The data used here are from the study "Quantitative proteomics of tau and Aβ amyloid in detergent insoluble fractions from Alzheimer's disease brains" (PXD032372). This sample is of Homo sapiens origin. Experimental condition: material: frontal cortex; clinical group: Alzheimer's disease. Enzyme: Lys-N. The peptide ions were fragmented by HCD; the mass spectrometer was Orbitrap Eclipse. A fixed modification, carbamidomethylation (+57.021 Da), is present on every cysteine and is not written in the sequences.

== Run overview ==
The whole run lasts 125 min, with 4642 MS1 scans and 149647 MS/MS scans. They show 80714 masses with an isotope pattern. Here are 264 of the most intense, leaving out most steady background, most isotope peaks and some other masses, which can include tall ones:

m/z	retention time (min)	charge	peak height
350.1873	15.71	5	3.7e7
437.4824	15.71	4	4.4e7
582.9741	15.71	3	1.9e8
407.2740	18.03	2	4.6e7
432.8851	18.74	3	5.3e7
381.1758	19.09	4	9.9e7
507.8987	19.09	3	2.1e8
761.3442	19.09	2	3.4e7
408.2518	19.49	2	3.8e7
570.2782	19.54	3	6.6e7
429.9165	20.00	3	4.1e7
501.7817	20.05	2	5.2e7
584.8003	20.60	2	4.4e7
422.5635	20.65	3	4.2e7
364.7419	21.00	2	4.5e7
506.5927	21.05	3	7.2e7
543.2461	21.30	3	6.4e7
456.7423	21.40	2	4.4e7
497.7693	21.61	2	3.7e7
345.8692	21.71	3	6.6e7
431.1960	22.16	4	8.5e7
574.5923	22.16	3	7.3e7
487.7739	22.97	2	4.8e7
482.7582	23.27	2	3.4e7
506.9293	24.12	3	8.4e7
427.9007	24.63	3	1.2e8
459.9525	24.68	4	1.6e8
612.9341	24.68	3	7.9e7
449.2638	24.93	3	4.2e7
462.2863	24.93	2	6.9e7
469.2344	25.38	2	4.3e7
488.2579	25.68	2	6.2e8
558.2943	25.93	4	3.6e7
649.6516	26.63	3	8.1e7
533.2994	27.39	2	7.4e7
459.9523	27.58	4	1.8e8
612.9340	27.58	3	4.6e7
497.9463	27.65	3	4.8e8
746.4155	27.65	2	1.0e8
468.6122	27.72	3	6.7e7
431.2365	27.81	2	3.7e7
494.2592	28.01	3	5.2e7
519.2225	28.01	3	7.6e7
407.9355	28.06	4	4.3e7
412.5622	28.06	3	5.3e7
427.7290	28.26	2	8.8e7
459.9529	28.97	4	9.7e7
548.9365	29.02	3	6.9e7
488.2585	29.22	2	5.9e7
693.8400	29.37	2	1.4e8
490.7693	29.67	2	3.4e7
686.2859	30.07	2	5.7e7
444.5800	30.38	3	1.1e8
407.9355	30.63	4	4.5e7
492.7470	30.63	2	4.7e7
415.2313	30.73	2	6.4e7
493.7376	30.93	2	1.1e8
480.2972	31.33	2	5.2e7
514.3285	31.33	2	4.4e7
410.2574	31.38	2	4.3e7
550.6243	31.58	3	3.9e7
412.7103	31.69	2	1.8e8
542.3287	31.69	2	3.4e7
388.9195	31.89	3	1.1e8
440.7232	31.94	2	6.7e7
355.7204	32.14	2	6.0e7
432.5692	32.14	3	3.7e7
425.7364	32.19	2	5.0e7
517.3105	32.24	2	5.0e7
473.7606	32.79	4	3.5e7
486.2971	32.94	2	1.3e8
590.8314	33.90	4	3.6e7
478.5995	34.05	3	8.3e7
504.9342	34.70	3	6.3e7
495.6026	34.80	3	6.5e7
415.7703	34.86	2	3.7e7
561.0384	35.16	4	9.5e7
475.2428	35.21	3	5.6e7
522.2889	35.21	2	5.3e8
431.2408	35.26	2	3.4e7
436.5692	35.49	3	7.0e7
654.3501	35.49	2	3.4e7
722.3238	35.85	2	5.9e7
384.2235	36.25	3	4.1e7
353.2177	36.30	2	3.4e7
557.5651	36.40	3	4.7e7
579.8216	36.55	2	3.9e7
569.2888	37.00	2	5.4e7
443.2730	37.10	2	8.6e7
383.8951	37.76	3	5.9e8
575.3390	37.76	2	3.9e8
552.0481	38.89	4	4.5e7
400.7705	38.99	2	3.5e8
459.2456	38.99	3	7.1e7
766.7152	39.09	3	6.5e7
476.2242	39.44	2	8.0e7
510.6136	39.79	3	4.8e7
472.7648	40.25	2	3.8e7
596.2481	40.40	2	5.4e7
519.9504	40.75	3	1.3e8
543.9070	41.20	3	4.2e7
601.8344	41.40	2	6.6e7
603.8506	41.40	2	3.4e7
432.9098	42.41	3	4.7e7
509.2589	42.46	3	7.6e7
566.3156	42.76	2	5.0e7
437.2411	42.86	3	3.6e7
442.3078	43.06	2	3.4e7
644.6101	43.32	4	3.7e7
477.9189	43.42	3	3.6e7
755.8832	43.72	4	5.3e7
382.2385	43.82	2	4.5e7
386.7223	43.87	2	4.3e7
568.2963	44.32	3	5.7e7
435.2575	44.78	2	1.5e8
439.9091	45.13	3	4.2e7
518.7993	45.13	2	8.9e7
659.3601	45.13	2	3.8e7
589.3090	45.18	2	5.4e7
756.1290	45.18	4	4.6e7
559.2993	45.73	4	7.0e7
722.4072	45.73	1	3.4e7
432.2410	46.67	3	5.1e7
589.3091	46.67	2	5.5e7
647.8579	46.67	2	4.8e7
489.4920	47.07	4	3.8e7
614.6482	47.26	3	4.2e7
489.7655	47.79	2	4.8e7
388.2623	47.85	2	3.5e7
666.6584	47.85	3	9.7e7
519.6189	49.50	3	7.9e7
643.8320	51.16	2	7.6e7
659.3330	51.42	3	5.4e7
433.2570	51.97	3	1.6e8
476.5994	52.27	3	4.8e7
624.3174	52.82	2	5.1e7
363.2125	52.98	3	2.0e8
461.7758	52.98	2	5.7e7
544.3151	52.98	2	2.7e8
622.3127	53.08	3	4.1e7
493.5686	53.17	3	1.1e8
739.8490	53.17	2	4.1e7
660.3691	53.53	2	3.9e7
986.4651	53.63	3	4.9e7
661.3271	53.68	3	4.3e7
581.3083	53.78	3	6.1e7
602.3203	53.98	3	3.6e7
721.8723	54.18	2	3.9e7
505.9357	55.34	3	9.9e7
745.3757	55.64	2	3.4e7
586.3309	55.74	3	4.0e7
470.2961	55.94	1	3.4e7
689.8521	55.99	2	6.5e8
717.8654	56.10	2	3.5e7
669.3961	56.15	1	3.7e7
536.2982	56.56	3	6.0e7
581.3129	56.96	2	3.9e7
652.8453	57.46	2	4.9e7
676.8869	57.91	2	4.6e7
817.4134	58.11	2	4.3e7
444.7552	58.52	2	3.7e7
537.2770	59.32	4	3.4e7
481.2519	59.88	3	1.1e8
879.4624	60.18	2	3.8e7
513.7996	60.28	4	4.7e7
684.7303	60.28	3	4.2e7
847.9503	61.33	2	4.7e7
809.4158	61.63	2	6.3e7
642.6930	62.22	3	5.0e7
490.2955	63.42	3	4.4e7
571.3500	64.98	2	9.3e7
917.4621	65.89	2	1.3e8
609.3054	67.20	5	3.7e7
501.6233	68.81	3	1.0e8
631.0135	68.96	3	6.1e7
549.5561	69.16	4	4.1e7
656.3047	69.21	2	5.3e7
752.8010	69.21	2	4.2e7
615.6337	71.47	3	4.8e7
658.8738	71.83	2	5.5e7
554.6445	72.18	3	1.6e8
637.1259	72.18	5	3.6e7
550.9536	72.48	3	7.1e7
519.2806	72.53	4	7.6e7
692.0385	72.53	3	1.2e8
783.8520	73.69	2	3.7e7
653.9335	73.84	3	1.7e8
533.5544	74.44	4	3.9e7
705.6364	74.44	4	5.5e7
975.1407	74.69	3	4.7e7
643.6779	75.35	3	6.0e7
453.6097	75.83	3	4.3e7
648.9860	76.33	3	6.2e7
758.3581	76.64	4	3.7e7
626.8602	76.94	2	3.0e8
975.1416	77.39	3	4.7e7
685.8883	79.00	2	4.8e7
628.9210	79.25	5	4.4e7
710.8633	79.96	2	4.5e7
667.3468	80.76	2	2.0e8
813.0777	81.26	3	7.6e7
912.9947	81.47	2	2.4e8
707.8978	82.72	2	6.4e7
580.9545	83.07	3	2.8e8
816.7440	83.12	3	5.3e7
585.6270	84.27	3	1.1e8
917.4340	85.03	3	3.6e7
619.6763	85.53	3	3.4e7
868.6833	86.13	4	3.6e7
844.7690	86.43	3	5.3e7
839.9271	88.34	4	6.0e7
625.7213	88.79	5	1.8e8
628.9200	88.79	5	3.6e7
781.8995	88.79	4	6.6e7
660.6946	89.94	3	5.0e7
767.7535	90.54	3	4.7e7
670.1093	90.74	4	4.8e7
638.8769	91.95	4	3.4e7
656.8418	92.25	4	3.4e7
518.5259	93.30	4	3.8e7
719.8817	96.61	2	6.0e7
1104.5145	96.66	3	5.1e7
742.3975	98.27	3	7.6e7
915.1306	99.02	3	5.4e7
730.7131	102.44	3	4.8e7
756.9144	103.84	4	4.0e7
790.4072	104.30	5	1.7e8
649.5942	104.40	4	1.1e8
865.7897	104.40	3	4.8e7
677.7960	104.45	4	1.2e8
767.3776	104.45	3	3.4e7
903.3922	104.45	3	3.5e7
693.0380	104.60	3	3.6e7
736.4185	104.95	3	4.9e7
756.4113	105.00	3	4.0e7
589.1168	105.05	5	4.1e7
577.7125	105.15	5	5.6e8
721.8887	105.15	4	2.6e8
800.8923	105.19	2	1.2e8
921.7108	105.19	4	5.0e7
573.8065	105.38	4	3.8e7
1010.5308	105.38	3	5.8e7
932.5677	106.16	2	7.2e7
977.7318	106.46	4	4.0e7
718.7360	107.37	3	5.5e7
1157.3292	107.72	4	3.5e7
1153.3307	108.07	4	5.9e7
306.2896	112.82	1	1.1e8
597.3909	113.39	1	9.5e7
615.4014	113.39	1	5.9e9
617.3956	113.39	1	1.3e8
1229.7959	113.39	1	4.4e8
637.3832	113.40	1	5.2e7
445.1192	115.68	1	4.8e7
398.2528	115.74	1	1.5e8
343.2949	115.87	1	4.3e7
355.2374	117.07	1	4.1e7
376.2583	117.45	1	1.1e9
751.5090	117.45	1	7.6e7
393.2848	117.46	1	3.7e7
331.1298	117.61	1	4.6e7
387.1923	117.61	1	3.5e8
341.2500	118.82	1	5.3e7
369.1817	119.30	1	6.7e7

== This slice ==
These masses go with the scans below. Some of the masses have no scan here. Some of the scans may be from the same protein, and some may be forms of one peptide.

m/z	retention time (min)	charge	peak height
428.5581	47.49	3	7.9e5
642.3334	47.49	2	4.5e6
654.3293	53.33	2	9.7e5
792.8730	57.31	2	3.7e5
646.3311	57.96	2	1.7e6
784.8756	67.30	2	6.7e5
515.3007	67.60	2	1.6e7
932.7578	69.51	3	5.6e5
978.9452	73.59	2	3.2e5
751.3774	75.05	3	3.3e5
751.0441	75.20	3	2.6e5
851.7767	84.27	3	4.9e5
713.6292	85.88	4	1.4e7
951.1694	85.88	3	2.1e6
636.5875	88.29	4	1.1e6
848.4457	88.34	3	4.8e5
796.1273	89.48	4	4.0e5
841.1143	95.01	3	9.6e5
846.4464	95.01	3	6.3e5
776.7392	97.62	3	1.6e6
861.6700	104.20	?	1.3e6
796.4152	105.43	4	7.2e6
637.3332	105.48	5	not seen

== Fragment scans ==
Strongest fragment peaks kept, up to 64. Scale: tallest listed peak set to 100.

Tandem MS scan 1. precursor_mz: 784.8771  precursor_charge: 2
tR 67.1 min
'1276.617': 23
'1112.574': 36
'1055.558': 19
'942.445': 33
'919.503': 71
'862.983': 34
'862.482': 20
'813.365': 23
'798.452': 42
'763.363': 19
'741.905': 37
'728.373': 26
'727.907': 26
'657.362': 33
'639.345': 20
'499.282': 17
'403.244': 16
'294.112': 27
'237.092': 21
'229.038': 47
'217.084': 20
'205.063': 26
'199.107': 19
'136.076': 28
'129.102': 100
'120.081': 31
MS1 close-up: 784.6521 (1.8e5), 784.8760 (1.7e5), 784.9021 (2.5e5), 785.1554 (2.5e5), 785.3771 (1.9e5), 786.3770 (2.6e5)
Match: KAALDGTPGMIGYGM(+15.99)A, probability 90%
From: Dihydropteridine reductase (QDPR, P09417)
Fragment annotation:
  136.076 Y immonium
  237.092 y2+
  294.112 y3+
  499.282 b5+
  639.345 b7-H2O+
  657.362 b7+
  1055.558 b11+
  1112.574 b12+

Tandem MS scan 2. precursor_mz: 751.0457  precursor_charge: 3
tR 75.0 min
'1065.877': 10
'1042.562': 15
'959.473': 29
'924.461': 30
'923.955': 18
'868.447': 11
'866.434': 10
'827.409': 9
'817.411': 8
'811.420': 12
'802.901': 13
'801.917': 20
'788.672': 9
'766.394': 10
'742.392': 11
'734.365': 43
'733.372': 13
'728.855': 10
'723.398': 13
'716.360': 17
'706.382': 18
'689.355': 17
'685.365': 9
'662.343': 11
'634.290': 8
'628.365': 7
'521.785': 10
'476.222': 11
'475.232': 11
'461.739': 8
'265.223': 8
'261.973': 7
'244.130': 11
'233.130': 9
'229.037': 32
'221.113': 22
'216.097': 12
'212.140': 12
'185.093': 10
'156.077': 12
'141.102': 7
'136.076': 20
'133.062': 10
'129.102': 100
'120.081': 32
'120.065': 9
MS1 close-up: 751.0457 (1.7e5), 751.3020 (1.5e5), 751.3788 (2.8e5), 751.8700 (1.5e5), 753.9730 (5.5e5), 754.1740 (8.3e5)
Match: KHRGYLGVMPAYSAAEDALTT, probability 90%
From: Ketimine reductase mu-crystallin (CRYM, Q14894)
Fragment annotation:
  120.065 y1+
  136.076 Y immonium
  221.113 y2+
  521.785 b9++
  766.394 b14++
  801.917 b15++
  866.434 b16++
  923.955 b17++
  924.461 b17++ iso1
  959.473 b18++
  1042.562 b9+

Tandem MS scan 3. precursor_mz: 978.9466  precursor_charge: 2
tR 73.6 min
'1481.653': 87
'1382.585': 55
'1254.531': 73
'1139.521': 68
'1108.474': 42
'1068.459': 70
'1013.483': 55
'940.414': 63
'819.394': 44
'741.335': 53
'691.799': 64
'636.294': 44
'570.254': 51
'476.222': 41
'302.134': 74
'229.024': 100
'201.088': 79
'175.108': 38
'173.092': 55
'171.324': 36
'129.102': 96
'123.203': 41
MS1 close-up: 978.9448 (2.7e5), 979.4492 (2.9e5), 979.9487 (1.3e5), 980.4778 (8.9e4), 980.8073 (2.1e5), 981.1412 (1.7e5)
Match: KMTDSFTEQADQVTAEVG, probability 90%
From: Dihydropteridine reductase (QDPR, P09417)
Fragment annotation:
  173.092 TA internal
  175.108 y2+
  201.088 AE internal
  302.134 TAE internal
  476.222 b4+
  570.254 b10++
  691.799 b12++
  741.335 b13++
  940.414 b8+
  1068.459 b9+
  1139.521 b10+
  1254.531 b11+
  1382.585 b12+
  1481.653 b13+

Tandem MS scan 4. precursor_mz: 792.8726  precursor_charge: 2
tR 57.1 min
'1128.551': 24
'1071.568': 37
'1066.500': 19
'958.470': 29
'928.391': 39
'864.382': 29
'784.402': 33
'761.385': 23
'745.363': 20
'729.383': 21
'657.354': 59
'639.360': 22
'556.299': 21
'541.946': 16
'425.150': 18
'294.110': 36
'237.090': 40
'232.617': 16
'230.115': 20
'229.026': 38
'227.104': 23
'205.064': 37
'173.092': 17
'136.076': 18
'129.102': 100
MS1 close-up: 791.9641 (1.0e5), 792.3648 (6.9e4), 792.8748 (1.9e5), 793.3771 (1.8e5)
Compared with scan 1, the neutral mass is about 15.99 Da heavier. The peaks in common include that scan's b7+, y2+ and y3+. Moved by the same mass: that scan's b11+ to 1071.568, b12+ to 1128.551.
Match: KAALDGTPGM(+15.99)IGYGM(+15.99)A, probability 90%
From: Dihydropteridine reductase (QDPR, P09417)
Fragment annotation:
  136.076 Y immonium
  173.092 y2-CH4SO+
  205.064 GM(+15.99) internal
  230.115 y3-CH4SO+
  237.090 y2+
  294.110 y3+
  425.150 GYGM(+15.99) internal
  556.299 b6+
  657.354 b7+
  928.391 y9+
  958.470 b10+
  1071.568 b11+
  1128.551 b12+

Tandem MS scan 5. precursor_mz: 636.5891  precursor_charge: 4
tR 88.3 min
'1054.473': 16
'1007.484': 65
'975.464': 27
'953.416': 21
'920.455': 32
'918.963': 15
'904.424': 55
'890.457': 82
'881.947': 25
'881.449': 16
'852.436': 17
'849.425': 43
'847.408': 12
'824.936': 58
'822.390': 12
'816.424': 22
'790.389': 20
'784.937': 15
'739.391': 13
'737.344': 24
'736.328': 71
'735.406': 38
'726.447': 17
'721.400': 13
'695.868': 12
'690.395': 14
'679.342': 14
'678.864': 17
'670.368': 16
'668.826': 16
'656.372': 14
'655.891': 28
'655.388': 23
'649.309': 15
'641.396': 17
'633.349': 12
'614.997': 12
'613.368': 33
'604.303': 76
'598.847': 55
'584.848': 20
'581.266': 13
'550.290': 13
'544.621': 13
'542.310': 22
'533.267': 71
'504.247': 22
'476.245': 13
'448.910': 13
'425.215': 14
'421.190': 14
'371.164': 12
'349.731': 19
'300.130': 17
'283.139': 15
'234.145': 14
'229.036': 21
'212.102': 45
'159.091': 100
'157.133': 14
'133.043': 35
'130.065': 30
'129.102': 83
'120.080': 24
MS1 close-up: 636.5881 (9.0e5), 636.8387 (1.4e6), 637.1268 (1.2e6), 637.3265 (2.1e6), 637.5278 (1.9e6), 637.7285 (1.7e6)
Match: KLLGEEKVDAILCVAGGWAGGNAKS, probability 99%
From: Dihydropteridine reductase (QDPR, P09417)
Fragment annotation:
  133.043 C(cam) immonium
  159.091 W immonium
  234.145 y2+
  300.130 AGGN internal
  476.245 y5+
  533.267 y6+
  542.310 b10++
  598.847 b11++
  604.303 y7+
  655.388 b12++
  655.891 b12++ iso1
  670.368 b6+
  735.406 b13++
  784.937 b14++
  790.389 y8+
  847.408 y9+
  904.424 y10+
  975.464 y11+

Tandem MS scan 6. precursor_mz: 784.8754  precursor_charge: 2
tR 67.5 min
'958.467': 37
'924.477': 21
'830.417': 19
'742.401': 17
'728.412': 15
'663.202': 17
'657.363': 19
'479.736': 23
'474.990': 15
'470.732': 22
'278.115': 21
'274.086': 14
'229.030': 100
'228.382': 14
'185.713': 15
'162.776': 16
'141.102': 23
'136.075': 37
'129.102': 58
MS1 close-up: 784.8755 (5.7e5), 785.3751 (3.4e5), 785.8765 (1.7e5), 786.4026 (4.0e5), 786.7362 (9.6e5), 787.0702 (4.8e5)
Against scan 4, the neutral mass is about 15.99 Da lighter. The peaks in common include scan 4's b7+ and b10+. Shifted by that mass: scan 4's y3+ to 278.115.
Match: KAALDGTPGM(+15.99)IGYGMA, probability 60%; none of these, probability 40%
From: Dihydropteridine reductase (QDPR, P09417), if the peptide is right
Fragment annotation:
  136.075 Y immonium
  278.115 y3+
  470.732 b10-H2O++
  479.736 b10++
  657.363 b7+
  958.467 b10+

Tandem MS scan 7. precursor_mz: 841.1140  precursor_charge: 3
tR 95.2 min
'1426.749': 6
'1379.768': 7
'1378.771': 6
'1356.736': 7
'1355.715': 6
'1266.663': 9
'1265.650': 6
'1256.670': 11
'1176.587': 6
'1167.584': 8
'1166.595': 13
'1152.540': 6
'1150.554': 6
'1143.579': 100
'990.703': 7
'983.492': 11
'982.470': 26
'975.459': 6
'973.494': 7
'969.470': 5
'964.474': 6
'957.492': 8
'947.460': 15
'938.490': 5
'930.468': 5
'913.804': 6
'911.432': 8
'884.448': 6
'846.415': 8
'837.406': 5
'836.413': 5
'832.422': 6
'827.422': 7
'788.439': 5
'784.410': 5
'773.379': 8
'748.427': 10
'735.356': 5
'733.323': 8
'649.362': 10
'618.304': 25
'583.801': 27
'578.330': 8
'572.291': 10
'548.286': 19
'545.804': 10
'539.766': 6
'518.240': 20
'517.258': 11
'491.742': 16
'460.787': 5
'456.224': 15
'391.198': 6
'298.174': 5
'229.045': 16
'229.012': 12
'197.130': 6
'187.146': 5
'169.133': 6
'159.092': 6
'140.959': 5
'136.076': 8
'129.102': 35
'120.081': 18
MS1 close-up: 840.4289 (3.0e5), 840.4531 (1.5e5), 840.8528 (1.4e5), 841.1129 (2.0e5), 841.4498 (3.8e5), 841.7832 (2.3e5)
Match: KNSGMPPGAAAIAVLPVTLDTPMNR, probability 99%
From: Dihydropteridine reductase (QDPR, P09417)
Fragment annotation:
  169.133 PV-CO internal
  197.130 PV internal
  298.174 PVT internal
  456.224 b10++
  491.742 b11++
  517.258 y4+
  518.240 b5+
  539.766 b12-NH3++
  548.286 b12++
  572.291 y10++
  583.801 b13++
  618.304 y5+
  733.323 y6+
  846.415 y7+
  911.432 b10+
  947.460 y8+
  964.474 b11-H2O+
  982.470 b11+
  1143.579 y10+
  1166.595 b13+
  1256.670 y11+
  1265.650 b14+
  1266.663 b14+ iso1
  1355.715 y12+
  1378.771 b15+
  1379.768 b15+ iso1
  1426.749 y13+

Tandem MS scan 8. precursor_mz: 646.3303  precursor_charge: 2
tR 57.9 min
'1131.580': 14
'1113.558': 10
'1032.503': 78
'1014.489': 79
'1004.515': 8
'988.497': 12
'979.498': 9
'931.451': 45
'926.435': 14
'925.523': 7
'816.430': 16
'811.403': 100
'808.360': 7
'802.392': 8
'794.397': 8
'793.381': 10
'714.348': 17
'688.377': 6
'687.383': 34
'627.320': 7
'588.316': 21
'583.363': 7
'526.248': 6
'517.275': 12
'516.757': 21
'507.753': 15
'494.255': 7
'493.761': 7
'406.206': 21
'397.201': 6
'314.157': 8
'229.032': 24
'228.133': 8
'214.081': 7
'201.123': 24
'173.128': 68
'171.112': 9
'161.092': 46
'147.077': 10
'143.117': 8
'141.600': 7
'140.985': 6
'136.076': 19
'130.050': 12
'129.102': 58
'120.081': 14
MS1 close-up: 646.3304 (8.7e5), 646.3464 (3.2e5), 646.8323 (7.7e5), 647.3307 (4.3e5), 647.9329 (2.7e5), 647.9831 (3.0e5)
Match: KSLGMAVEDTVAA, probability 99%
From: Ketimine reductase mu-crystallin (CRYM, Q14894)
Fragment annotation:
  143.117 LG-CO internal
  161.092 y2+
  171.112 LG internal
  173.128 SL-CO internal
  201.123 SL internal
  507.753 b10-H2O++
  516.757 b10++
  517.275 b5+
  588.316 b6+
  687.383 b7+
  816.430 b8+
  931.451 b9+
  1014.489 b10-H2O+
  1032.503 b10+
  1113.558 b11-H2O+
  1131.580 b11+

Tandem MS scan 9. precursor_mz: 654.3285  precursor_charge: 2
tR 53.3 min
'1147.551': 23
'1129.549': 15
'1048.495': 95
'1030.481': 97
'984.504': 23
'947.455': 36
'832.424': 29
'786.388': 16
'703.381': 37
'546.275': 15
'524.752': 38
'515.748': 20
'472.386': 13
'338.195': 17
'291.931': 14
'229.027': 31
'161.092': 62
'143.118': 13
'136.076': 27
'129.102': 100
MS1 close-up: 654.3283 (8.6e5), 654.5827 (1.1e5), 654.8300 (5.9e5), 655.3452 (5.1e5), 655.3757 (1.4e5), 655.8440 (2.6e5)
Compared with scan 8, this peptide measures about 16.00 Da heavier. The peaks in common include that scan's y2+. Shifted by that mass, divided by the ion's charge: that scan's b7+ to 703.381, b8+ to 832.424, b9+ to 947.455, b10+ to 1048.495, b10++ to 524.752.
Match: KSLGM(+15.99)AVEDTVAA, probability 90%
From: Ketimine reductase mu-crystallin (CRYM, Q14894)
Fragment annotation:
  161.092 y2+
  515.748 b10-H2O++
  524.752 b10++
  703.381 b7+
  832.424 b8+
  947.455 b9+
  984.504 b10-CH4SO+
  1030.481 b10-H2O+
  1048.495 b10+
  1129.549 b11-H2O+

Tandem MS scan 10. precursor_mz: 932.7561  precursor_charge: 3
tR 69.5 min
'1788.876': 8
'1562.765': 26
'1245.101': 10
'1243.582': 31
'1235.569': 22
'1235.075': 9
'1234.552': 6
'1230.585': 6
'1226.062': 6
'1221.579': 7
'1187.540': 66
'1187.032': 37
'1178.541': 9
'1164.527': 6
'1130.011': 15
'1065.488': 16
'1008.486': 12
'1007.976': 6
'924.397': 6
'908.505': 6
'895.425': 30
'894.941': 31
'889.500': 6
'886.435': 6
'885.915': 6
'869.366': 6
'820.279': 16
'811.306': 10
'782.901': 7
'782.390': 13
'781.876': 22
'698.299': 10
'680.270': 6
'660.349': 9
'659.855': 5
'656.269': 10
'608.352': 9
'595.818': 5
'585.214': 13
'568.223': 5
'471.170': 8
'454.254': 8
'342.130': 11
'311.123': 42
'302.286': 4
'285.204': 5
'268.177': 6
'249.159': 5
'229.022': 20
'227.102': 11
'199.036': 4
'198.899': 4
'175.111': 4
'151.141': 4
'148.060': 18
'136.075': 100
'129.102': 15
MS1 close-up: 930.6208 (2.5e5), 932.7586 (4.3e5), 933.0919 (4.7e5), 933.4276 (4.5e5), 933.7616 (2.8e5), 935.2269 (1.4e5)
Match: KRPPEPTTPWQEDPEPEDENLYE, probability 99%
From: NADH dehydrogenase [ubiquinone] 1 beta subcomplex subunit 11, mitochondrial (NDUFB11, Q9NX14)
Fragment annotation:
  136.075 Y immonium
  148.060 y1+
  227.102 PE internal
  268.177 b2-NH3+
  285.204 b2+
  311.123 y2+
  342.130 EDP internal
  454.254 b8++
  471.170 EDPE internal
  568.223 PEPED internal
  585.214 PEDEN internal
  595.818 b10++
  608.352 b5+
  656.269 PWQED internal
  659.855 b11++
  698.299 PEDENL internal
  781.876 b13++
  885.915 b15-H2O++
  886.435 b15-NH3++
  889.500 b8-H2O+
  894.941 b15++
  1007.976 b17++
  1008.486 b17++ iso1
  1065.488 b18++
  1130.011 b19++
  1178.541 b20-NH3++
  1187.032 b20++
  1187.540 b20++ iso1
  1234.552 b21-H2O++
  1235.075 b21-NH3++
  1235.569 b21-NH3++ iso1
  1243.582 b21++
  1562.765 b13+
  1788.876 b15+

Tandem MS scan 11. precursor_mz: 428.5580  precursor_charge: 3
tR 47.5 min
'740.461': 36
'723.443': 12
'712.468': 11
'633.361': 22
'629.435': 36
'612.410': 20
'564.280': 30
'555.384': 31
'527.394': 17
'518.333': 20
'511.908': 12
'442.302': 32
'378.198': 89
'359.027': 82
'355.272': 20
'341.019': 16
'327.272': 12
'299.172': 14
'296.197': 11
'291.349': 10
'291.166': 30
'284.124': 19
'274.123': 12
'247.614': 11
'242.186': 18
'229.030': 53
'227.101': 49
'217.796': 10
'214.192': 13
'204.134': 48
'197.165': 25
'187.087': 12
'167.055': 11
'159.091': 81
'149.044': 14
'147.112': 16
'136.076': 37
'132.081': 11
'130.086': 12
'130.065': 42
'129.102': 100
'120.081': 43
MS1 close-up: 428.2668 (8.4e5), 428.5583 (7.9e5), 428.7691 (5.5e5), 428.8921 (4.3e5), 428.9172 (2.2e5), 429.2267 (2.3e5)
Match: KLIYDSWSSGK, probability 99%
From: Ketimine reductase mu-crystallin (CRYM, Q14894)
Fragment annotation:
  129.102 y1-H2O+
  130.086 y1-NH3+
  136.076 Y immonium
  147.112 y1+
  159.091 W immonium
  204.134 y2+
  214.192 a2+
  242.186 b2+
  291.166 y3+
  327.272 a3+
  355.272 b3+
  378.198 y4+
  518.333 b4+
  564.280 y5+
  633.361 b5+

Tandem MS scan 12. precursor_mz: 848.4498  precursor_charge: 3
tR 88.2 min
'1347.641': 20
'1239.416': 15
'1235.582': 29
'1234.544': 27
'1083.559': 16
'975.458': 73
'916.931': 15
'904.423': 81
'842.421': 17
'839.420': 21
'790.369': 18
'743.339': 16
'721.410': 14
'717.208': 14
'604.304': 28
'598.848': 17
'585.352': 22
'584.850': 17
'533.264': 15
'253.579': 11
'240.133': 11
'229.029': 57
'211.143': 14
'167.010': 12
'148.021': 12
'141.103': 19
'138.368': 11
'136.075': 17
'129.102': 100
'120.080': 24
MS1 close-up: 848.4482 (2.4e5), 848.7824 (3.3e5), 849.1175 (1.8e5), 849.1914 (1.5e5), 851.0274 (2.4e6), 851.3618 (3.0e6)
The same neutral mass as scan 5, at another charge and at about the same time. Recurring here: scan 5's b11++, y6+, y7+, y10+ and y11+.
Match: KLLGEEKVDAILCVAGGWAGGNAKS, probability 90%
From: Dihydropteridine reductase (QDPR, P09417)
Fragment annotation:
  533.264 y6+
  598.848 b11++
  604.304 y7+
  790.369 y8+
  904.423 y10+
  975.458 y11+
  1234.544 y13+
  1347.641 y14+

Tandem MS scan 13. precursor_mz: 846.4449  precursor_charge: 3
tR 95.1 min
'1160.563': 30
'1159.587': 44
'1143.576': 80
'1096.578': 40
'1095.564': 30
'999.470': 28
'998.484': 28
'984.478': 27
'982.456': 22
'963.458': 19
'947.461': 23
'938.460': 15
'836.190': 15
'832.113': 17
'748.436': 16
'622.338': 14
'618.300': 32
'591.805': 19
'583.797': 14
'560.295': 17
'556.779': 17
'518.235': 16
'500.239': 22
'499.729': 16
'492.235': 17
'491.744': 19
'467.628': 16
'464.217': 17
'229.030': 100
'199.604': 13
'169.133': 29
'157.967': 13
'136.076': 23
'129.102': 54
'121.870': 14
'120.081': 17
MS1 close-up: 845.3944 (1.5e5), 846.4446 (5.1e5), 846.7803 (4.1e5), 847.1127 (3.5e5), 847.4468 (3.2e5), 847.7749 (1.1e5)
Relative to scan 7, this peptide measures about 15.99 Da heavier. Shared peaks include scan 7's y5+, y8+ and y10+. Shifted by that mass, divided by the ion's charge: that scan's b10++ to 464.217, b11+ to 998.484, b13++ to 591.805.
Match: KNSGM(+15.99)PPGAAAIAVLPVTLDTPMNR, probability 70%; KNSGMPPGAAAIAVLPVTLDTPM(+15.99)NR, probability 15%; none of these, probability 15%
From: Dihydropteridine reductase (QDPR, P09417)
Fragment annotation (first sequence):
  464.217 b10++
  591.805 b13++
  618.300 y5+
  947.461 y8+
  998.484 b11+
  1095.564 y22-H2O++
  1143.576 y10+

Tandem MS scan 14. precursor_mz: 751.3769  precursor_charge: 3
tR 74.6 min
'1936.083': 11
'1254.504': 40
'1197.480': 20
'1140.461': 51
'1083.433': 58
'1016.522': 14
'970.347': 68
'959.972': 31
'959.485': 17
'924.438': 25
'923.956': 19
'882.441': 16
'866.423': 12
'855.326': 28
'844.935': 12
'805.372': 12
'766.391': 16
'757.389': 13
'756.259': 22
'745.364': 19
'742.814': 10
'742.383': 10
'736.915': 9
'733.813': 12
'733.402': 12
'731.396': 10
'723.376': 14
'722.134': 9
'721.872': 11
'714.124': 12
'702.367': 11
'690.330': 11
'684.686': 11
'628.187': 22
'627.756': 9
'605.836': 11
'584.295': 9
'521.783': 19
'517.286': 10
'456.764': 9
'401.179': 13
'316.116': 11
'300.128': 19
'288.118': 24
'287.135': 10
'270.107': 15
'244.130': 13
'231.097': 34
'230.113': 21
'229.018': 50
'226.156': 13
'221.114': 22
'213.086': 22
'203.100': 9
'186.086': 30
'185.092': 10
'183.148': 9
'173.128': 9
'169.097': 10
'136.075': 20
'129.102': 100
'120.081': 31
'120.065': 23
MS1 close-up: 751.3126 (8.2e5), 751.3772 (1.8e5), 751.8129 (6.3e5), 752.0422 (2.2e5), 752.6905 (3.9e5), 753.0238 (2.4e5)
Match: KHRGYLGVMPAYSAAEDALTT as its M+1 isotope, probability 90%
From: Ketimine reductase mu-crystallin (CRYM, Q14894)
Fragment annotation:
  120.065 y1+
  136.075 Y immonium
  203.100 y2-H2O+
  221.114 y2+
  521.783 b9++
  605.836 b11++
  721.872 b13-H2O++
  745.364 parent-NH3+++
  757.389 b14-H2O++
  766.391 b14++
  866.423 b16++
  923.956 b17++
  959.485 b18++

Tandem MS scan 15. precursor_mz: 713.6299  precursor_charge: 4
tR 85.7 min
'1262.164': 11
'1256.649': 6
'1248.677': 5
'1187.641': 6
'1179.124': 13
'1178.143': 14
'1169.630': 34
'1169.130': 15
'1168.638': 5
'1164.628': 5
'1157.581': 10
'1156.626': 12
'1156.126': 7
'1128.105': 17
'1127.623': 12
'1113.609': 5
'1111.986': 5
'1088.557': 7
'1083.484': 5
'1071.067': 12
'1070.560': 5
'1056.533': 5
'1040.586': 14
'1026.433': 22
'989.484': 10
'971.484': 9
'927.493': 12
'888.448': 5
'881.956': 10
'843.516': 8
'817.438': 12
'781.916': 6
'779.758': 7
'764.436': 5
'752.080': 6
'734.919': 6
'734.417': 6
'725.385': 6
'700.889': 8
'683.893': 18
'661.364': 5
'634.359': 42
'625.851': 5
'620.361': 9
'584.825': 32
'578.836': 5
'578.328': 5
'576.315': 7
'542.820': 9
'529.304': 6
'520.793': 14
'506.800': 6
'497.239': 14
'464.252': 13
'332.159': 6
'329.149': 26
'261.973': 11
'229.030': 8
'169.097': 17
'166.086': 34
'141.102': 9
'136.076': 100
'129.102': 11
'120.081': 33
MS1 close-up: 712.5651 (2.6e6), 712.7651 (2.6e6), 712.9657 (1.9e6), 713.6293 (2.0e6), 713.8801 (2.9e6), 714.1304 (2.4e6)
Match: KNRPSSGSLIQVVTTEGRTELTPAYF, probability 90%
From: Dihydropteridine reductase (QDPR, P09417)
Fragment annotation:
  120.081 F immonium
  136.076 Y immonium
  141.102 PA-CO internal
  166.086 y1+
  169.097 PA internal
  329.149 y2+
  332.159 PAY internal
  464.252 b9++
  497.239 y4+
  520.793 b10++
  576.315 b11-NH3++
  584.825 b11++
  625.851 b12-NH3++
  634.359 b12++
  683.893 b13++
  734.417 b14++
  734.919 b14++ iso1
  752.080 b21+++
  927.493 b9+
  1040.586 b10+
  1071.067 b20++
  1127.623 b21++
  1168.638 b11+
  1169.130 b22-H2O++
  1169.630 b22-NH3++
  1178.143 b22++
  1262.164 b24++

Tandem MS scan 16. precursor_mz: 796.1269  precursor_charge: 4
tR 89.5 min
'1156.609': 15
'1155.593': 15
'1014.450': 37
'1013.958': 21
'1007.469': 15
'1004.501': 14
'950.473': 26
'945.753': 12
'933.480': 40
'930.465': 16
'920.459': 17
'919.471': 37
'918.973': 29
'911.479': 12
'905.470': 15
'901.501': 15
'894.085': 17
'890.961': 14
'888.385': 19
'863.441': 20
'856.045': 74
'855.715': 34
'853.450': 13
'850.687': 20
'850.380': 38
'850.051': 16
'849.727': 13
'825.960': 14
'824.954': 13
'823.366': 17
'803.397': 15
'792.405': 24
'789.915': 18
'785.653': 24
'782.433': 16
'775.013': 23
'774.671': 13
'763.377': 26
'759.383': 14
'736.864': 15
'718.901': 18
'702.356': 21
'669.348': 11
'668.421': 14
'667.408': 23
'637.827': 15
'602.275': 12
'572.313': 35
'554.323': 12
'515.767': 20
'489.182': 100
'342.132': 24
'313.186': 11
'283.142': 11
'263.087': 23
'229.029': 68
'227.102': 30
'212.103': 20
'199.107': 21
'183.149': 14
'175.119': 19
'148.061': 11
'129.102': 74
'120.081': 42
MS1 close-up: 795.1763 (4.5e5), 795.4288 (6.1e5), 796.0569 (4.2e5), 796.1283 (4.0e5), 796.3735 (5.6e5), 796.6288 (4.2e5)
Match: KYREAN(+0.98)GLPIMESNCFDPSKIQLPEDE, probability 85%; none of these, probability 15%
From: NADH dehydrogenase [ubiquinone] 1 beta subcomplex subunit 11, mitochondrial (NDUFB11, Q9NX14)
Fragment annotation:
  120.081 F immonium
  148.061 y1+
  263.087 y2+
  313.186 PSK internal
  342.132 PED internal
  489.182 y4+
  515.767 b9++
  572.313 b10++
  602.275 y5+
  637.827 b11++
  702.356 b12++
  736.864 b13-H2O++
  763.377 b6+
  933.480 b8+
  1013.958 b17++
  1155.593 y10+

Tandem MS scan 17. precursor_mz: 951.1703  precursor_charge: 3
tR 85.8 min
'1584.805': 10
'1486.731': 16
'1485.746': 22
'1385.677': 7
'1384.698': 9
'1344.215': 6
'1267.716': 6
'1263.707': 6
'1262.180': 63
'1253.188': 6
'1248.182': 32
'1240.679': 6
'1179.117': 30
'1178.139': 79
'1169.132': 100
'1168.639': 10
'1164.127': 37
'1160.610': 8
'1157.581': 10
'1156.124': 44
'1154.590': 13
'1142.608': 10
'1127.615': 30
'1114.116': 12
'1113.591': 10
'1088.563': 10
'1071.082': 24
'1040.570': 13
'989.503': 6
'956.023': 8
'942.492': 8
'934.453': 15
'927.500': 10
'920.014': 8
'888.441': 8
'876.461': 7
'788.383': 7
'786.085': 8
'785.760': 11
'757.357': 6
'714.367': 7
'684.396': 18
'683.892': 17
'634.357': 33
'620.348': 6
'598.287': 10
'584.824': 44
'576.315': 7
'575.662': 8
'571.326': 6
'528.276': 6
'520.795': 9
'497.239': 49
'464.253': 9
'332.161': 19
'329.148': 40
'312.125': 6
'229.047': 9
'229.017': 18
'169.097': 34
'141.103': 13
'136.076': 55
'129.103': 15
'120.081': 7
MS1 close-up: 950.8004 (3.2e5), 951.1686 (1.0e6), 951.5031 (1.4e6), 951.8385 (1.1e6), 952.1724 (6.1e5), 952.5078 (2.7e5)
The same neutral mass as scan 15, at another charge and at about the same time. Shared peaks include that scan's b12++, b13++, b20++, b21++, b22++, b24++, y2+ and y4+.
Match: KNRPSSGSLIQVVTTEGRTELTPAYF, probability 90%
From: Dihydropteridine reductase (QDPR, P09417)
Fragment annotation:
  120.081 F immonium
  136.076 Y immonium
  141.103 PA-CO internal
  169.097 PA internal
  329.148 y2+
  332.161 PAY internal
  464.253 b9++
  497.239 y4+
  520.795 b10++
  576.315 b11-NH3++
  584.824 b11++
  598.287 y5+
  634.357 b12++
  683.892 b13++
  684.396 b13++ iso1
  927.500 b9+
  956.023 b18++
  1040.570 b10+
  1071.082 b20++
  1127.615 b21++
  1154.590 y10+
  1168.639 b11+
  1169.132 b22-H2O++
  1178.139 b22++
  1253.188 b24-H2O++
  1262.180 b24++
  1267.716 b12+
  1384.698 y12+
  1485.746 y13+
  1584.805 y14+

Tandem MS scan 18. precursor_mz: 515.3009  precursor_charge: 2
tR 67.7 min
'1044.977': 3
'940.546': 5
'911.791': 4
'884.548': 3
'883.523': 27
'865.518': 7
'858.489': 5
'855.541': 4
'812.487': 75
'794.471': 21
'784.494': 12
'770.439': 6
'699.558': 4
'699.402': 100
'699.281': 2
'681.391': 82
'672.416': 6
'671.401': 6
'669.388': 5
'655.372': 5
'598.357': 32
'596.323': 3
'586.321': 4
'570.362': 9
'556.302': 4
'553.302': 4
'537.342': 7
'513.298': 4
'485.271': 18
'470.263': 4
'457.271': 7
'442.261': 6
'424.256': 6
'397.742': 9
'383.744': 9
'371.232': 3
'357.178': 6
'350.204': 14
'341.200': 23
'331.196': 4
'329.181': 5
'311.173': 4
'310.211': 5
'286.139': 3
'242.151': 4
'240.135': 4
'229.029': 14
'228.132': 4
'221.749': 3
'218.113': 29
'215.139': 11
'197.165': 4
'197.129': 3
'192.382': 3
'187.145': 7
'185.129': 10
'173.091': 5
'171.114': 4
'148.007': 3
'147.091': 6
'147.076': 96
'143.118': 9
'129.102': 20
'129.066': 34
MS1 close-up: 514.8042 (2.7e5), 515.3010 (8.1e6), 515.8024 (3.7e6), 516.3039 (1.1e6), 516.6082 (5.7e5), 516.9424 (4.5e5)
Match: KEGGLLTLAGA, probability 99%
From: Dihydropteridine reductase (QDPR, P09417)
Fragment annotation:
  129.066 y2-H2O+
  143.118 GL-CO internal
  147.076 y2+
  171.114 GL internal
  185.129 LA internal
  187.145 LT-CO internal
  197.129 LT-H2O internal
  215.139 LT internal
  218.113 y3+
  228.132 GGL internal
  240.135 b2-H2O+
  242.151 LAG internal
  331.196 y4+
  341.200 b7-H2O++
  350.204 b7++
  357.178 EGGL internal
  397.742 b8-H2O++
  442.261 b9++
  485.271 b5+
  570.362 a6+
  598.357 b6+
  681.391 b7-H2O+
  699.402 b7+
  784.494 a8+
  794.471 b8-H2O+
  812.487 b8+
  865.518 b9-H2O+
  883.523 b9+
  940.546 b10+

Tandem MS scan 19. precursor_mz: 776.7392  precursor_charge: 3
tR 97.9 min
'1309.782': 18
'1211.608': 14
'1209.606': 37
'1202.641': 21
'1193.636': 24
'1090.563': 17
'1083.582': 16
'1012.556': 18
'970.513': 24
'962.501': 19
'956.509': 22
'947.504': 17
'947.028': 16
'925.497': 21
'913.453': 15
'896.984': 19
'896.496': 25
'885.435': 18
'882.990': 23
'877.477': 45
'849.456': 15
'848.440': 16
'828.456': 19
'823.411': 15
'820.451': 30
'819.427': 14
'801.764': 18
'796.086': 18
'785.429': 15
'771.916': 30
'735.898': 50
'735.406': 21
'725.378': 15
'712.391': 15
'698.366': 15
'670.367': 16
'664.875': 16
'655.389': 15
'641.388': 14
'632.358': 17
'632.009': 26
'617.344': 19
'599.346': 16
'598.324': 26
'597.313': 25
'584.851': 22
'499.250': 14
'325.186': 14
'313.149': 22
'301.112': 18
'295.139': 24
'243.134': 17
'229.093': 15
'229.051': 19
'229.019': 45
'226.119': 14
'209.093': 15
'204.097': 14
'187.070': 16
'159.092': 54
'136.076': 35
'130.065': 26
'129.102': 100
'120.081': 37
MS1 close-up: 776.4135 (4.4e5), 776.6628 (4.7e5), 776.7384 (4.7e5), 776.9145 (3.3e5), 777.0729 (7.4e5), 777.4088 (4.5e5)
Compared with scan 5, this peptide measures about 215.13 Da lighter. Recurring here: that scan's b6+, b12++ and b13++.
Match: KLLGEEKVDAILCVAGGWAGGNA, probability 90%
From: Dihydropteridine reductase (QDPR, P09417)
Fragment annotation:
  159.092 W immonium
  187.070 y2-NH3+
  204.097 y2+
  229.093 GGN internal
  301.112 y4-NH3+
  655.389 b12++
  670.367 b6+
  735.406 b13++
  820.451 b15++
  877.477 b17++
  885.435 y18-H2O++
  970.513 b18++
  1012.556 b9+
  1309.782 b12+

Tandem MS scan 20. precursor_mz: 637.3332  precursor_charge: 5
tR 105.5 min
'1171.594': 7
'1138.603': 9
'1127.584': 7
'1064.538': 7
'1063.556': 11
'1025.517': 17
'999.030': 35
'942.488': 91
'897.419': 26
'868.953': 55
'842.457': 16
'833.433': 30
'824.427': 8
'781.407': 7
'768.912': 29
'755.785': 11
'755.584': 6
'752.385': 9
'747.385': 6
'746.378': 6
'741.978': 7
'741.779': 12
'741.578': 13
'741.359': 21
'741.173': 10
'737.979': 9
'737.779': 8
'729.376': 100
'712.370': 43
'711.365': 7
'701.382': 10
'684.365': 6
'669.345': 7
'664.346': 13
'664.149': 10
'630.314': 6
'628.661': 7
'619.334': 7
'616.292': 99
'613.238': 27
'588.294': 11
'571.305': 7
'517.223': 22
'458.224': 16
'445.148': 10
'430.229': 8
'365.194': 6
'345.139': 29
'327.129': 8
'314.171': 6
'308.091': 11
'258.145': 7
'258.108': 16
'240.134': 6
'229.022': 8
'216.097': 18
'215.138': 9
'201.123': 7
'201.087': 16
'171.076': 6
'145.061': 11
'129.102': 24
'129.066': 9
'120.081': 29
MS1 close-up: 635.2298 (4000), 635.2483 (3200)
Match: KESGDVLLSGAEIFAELGEVIKGVKPAHCE, probability 99%
From: Ketimine reductase mu-crystallin (CRYM, Q14894)
Fragment annotation:
  120.081 F immonium
  129.066 GA internal
  145.061 SG internal
  201.087 AE internal
  201.123 LS internal
  216.097 SGA internal
  240.134 b2-H2O+
  258.108 GAE internal
  258.145 b2+
  308.091 y2+
  314.171 AEI internal
  345.139 SGAE internal
  365.194 b7++
  445.148 y3+
  517.223 b5+
  588.294 a6+
  613.238 y5+
  616.292 b6+
  619.334 y11++
  628.661 y17+++
  701.382 a7+
  711.365 b7-H2O+
  712.370 y13++
  729.376 b7+
  768.912 y14++
  824.427 y15-H2O++
  833.433 y15++
  842.457 b8+
  868.953 y16++
  897.419 y8+
  942.488 y17++
  999.030 y18++
  1025.517 y9+
  1063.556 y19++
  1127.584 y21++
  1138.603 y10+

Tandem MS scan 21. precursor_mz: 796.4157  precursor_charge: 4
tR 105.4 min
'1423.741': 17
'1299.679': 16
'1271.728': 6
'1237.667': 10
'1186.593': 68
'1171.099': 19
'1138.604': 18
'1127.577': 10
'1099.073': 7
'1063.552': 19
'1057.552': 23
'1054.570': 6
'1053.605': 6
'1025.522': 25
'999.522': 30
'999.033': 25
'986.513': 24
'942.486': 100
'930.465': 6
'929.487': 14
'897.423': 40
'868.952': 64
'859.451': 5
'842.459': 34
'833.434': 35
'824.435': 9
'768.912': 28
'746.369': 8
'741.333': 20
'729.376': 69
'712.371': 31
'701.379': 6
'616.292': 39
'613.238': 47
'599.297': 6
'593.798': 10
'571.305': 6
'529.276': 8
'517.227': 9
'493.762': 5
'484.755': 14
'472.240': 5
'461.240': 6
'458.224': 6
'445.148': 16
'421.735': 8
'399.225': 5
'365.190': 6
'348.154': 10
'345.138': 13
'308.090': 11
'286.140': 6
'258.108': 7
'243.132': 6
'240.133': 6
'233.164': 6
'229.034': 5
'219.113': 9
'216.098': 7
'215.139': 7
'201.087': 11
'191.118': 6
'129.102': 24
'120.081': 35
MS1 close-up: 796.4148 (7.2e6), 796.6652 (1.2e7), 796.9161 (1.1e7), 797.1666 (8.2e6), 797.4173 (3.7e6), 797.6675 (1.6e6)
Same neutral mass as scan 20, at another charge and at about the same time. Recurring here: that scan's y13++, y14++, y15++, y16++, y17++, y18++, y19++ and y21++.
Match: KESGDVLLSGAEIFAELGEVIKGVKPAHCE, probability 99%
From: Ketimine reductase mu-crystallin (CRYM, Q14894)
Fragment annotation:
  120.081 F immonium
  191.118 FA-CO internal
  201.087 AE internal
  215.139 EI-CO internal
  216.098 SGA internal
  219.113 FA internal
  240.133 b2-H2O+
  243.132 EI internal
  258.108 GAE internal
  286.140 GEV internal
  308.090 y2+
  345.138 SGAE internal
  348.154 FAE internal
  365.190 b7++
  399.225 LGEV internal
  421.735 b8++
  445.148 y3+
  461.240 AEIF internal
  484.755 b10-H2O++
  493.762 b10++
  517.227 b5+
  529.276 b11++
  593.798 b12++
  613.238 y5+
  616.292 b6+
  701.379 a7+
  712.371 y13++
  729.376 b7+
  741.333 y6+
  768.912 y14++
  824.435 y15-H2O++
  833.434 y15++
  842.459 b8+
  868.952 y16++
  897.423 y8+
  929.487 b9+
  942.486 y17++
  986.513 b10+
  999.033 y18++
  1025.522 y9+
  1057.552 b11+
  1063.552 y19++
  1099.073 y20++
  1127.577 y21++
  1138.604 y10+
  1171.099 y22++
  1186.593 b12+
  1237.667 y11+
  1299.679 b13+
  1423.741 y13+

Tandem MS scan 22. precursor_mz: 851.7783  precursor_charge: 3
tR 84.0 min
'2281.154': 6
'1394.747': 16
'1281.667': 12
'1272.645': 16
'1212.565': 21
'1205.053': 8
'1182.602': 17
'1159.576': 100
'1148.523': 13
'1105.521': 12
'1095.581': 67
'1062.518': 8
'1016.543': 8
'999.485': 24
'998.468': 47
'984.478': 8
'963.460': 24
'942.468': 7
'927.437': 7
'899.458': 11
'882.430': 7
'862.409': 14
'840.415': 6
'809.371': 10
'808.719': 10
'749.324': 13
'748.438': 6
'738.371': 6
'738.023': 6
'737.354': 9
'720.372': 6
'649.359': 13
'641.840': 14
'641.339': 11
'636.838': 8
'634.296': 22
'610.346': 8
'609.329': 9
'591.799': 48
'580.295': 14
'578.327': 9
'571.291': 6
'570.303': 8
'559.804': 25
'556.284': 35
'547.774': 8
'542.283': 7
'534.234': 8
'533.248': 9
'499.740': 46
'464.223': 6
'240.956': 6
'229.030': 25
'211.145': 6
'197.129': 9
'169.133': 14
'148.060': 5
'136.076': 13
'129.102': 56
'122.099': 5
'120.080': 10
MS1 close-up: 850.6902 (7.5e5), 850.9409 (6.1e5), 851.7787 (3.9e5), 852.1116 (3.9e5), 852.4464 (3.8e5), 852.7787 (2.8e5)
Match: KNSGM(+15.99)PPGAAAIAVLPVTLDTPM(+15.99)NR, probability 99%
From: Dihydropteridine reductase (QDPR, P09417)
Fragment annotation:
  169.133 PV-CO internal
  197.129 PV internal
  211.145 LP internal
  464.223 b10++
  499.740 b11++
  533.248 y4+
  534.234 b5+
  547.774 b12-NH3++
  556.284 b12++
  570.303 y5-CH4SO+
  571.291 y10-H2O++
  580.295 y10++
  591.799 b13++
  634.296 y5+
  636.838 y11++
  641.339 b14++
  641.840 b14++ iso1
  749.324 y6+
  862.409 y7+
  899.458 y8-CH4SO+
  927.437 b10+
  963.460 y8+
  998.468 b11+
  1062.518 y9+
  1095.581 y10-CH4SO+
  1159.576 y10+
  1182.602 b13+
  1272.645 y11+
  1281.667 b14+
  1394.747 b15+

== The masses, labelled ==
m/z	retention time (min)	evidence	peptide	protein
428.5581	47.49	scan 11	KLIYDSWSSGK	CRYM
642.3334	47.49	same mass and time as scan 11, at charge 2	KLIYDSWSSGK	CRYM
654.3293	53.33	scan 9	KSLGM(+15.99)AVEDTVAA	CRYM
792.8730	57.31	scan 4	KAALDGTPGM(+15.99)IGYGM(+15.99)A	QDPR
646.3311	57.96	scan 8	KSLGMAVEDTVAA	CRYM
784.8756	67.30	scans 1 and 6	KAALDGTPGMIGYGM(+15.99)A	QDPR
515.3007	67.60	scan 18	KEGGLLTLAGA	QDPR
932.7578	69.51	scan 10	KRPPEPTTPWQEDPEPEDENLYE	NDUFB11
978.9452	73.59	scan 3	KMTDSFTEQADQVTAEVG	QDPR
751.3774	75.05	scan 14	KHRGYLGVMPAYSAAEDALTT as its M+1 isotope	CRYM
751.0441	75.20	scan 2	KHRGYLGVMPAYSAAEDALTT	CRYM
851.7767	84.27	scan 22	KNSGM(+15.99)PPGAAAIAVLPVTLDTPM(+15.99)NR	QDPR
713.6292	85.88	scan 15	KNRPSSGSLIQVVTTEGRTELTPAYF	QDPR
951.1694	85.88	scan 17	KNRPSSGSLIQVVTTEGRTELTPAYF	QDPR
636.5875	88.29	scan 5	KLLGEEKVDAILCVAGGWAGGNAKS	QDPR
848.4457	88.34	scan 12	KLLGEEKVDAILCVAGGWAGGNAKS	QDPR
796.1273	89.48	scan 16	KYREAN(+0.98)GLPIMESNCFDPSKIQLPEDE	NDUFB11
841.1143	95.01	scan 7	KNSGMPPGAAAIAVLPVTLDTPMNR	QDPR
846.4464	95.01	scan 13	KNSGM(+15.99)PPGAAAIAVLPVTLDTPMNR (site uncertain)	QDPR
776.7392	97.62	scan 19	KLLGEEKVDAILCVAGGWAGGNA	QDPR
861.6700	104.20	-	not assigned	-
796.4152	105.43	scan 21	KESGDVLLSGAEIFAELGEVIKGVKPAHCE	CRYM
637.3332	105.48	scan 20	KESGDVLLSGAEIFAELGEVIKGVKPAHCE	CRYM

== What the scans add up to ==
- Scans 1, 3, 4, 5, 7, 12, 13, 15, 17, 18, 19 and 22: 7 peptides of Dihydropteridine reductase (QDPR, P09417). These scans cover residues 55-97, 127-153, 167-191 and 219-244 of its 244 residues. Scan 6 may belong here too.
- Scans 2, 8, 9, 11, 14, 20 and 21: 4 peptides of Ketimine reductase mu-crystallin (CRYM, Q14894). These scans cover residues 54-74, 256-285 and 291-314 of its 314 residues.
- Scans 10 and 16: 2 peptides of NADH dehydrogenase [ubiquinone] 1 beta subcomplex subunit 11, mitochondrial (NDUFB11, Q9NX14). These scans cover residues 46-68 and 127-153 of its 153 residues.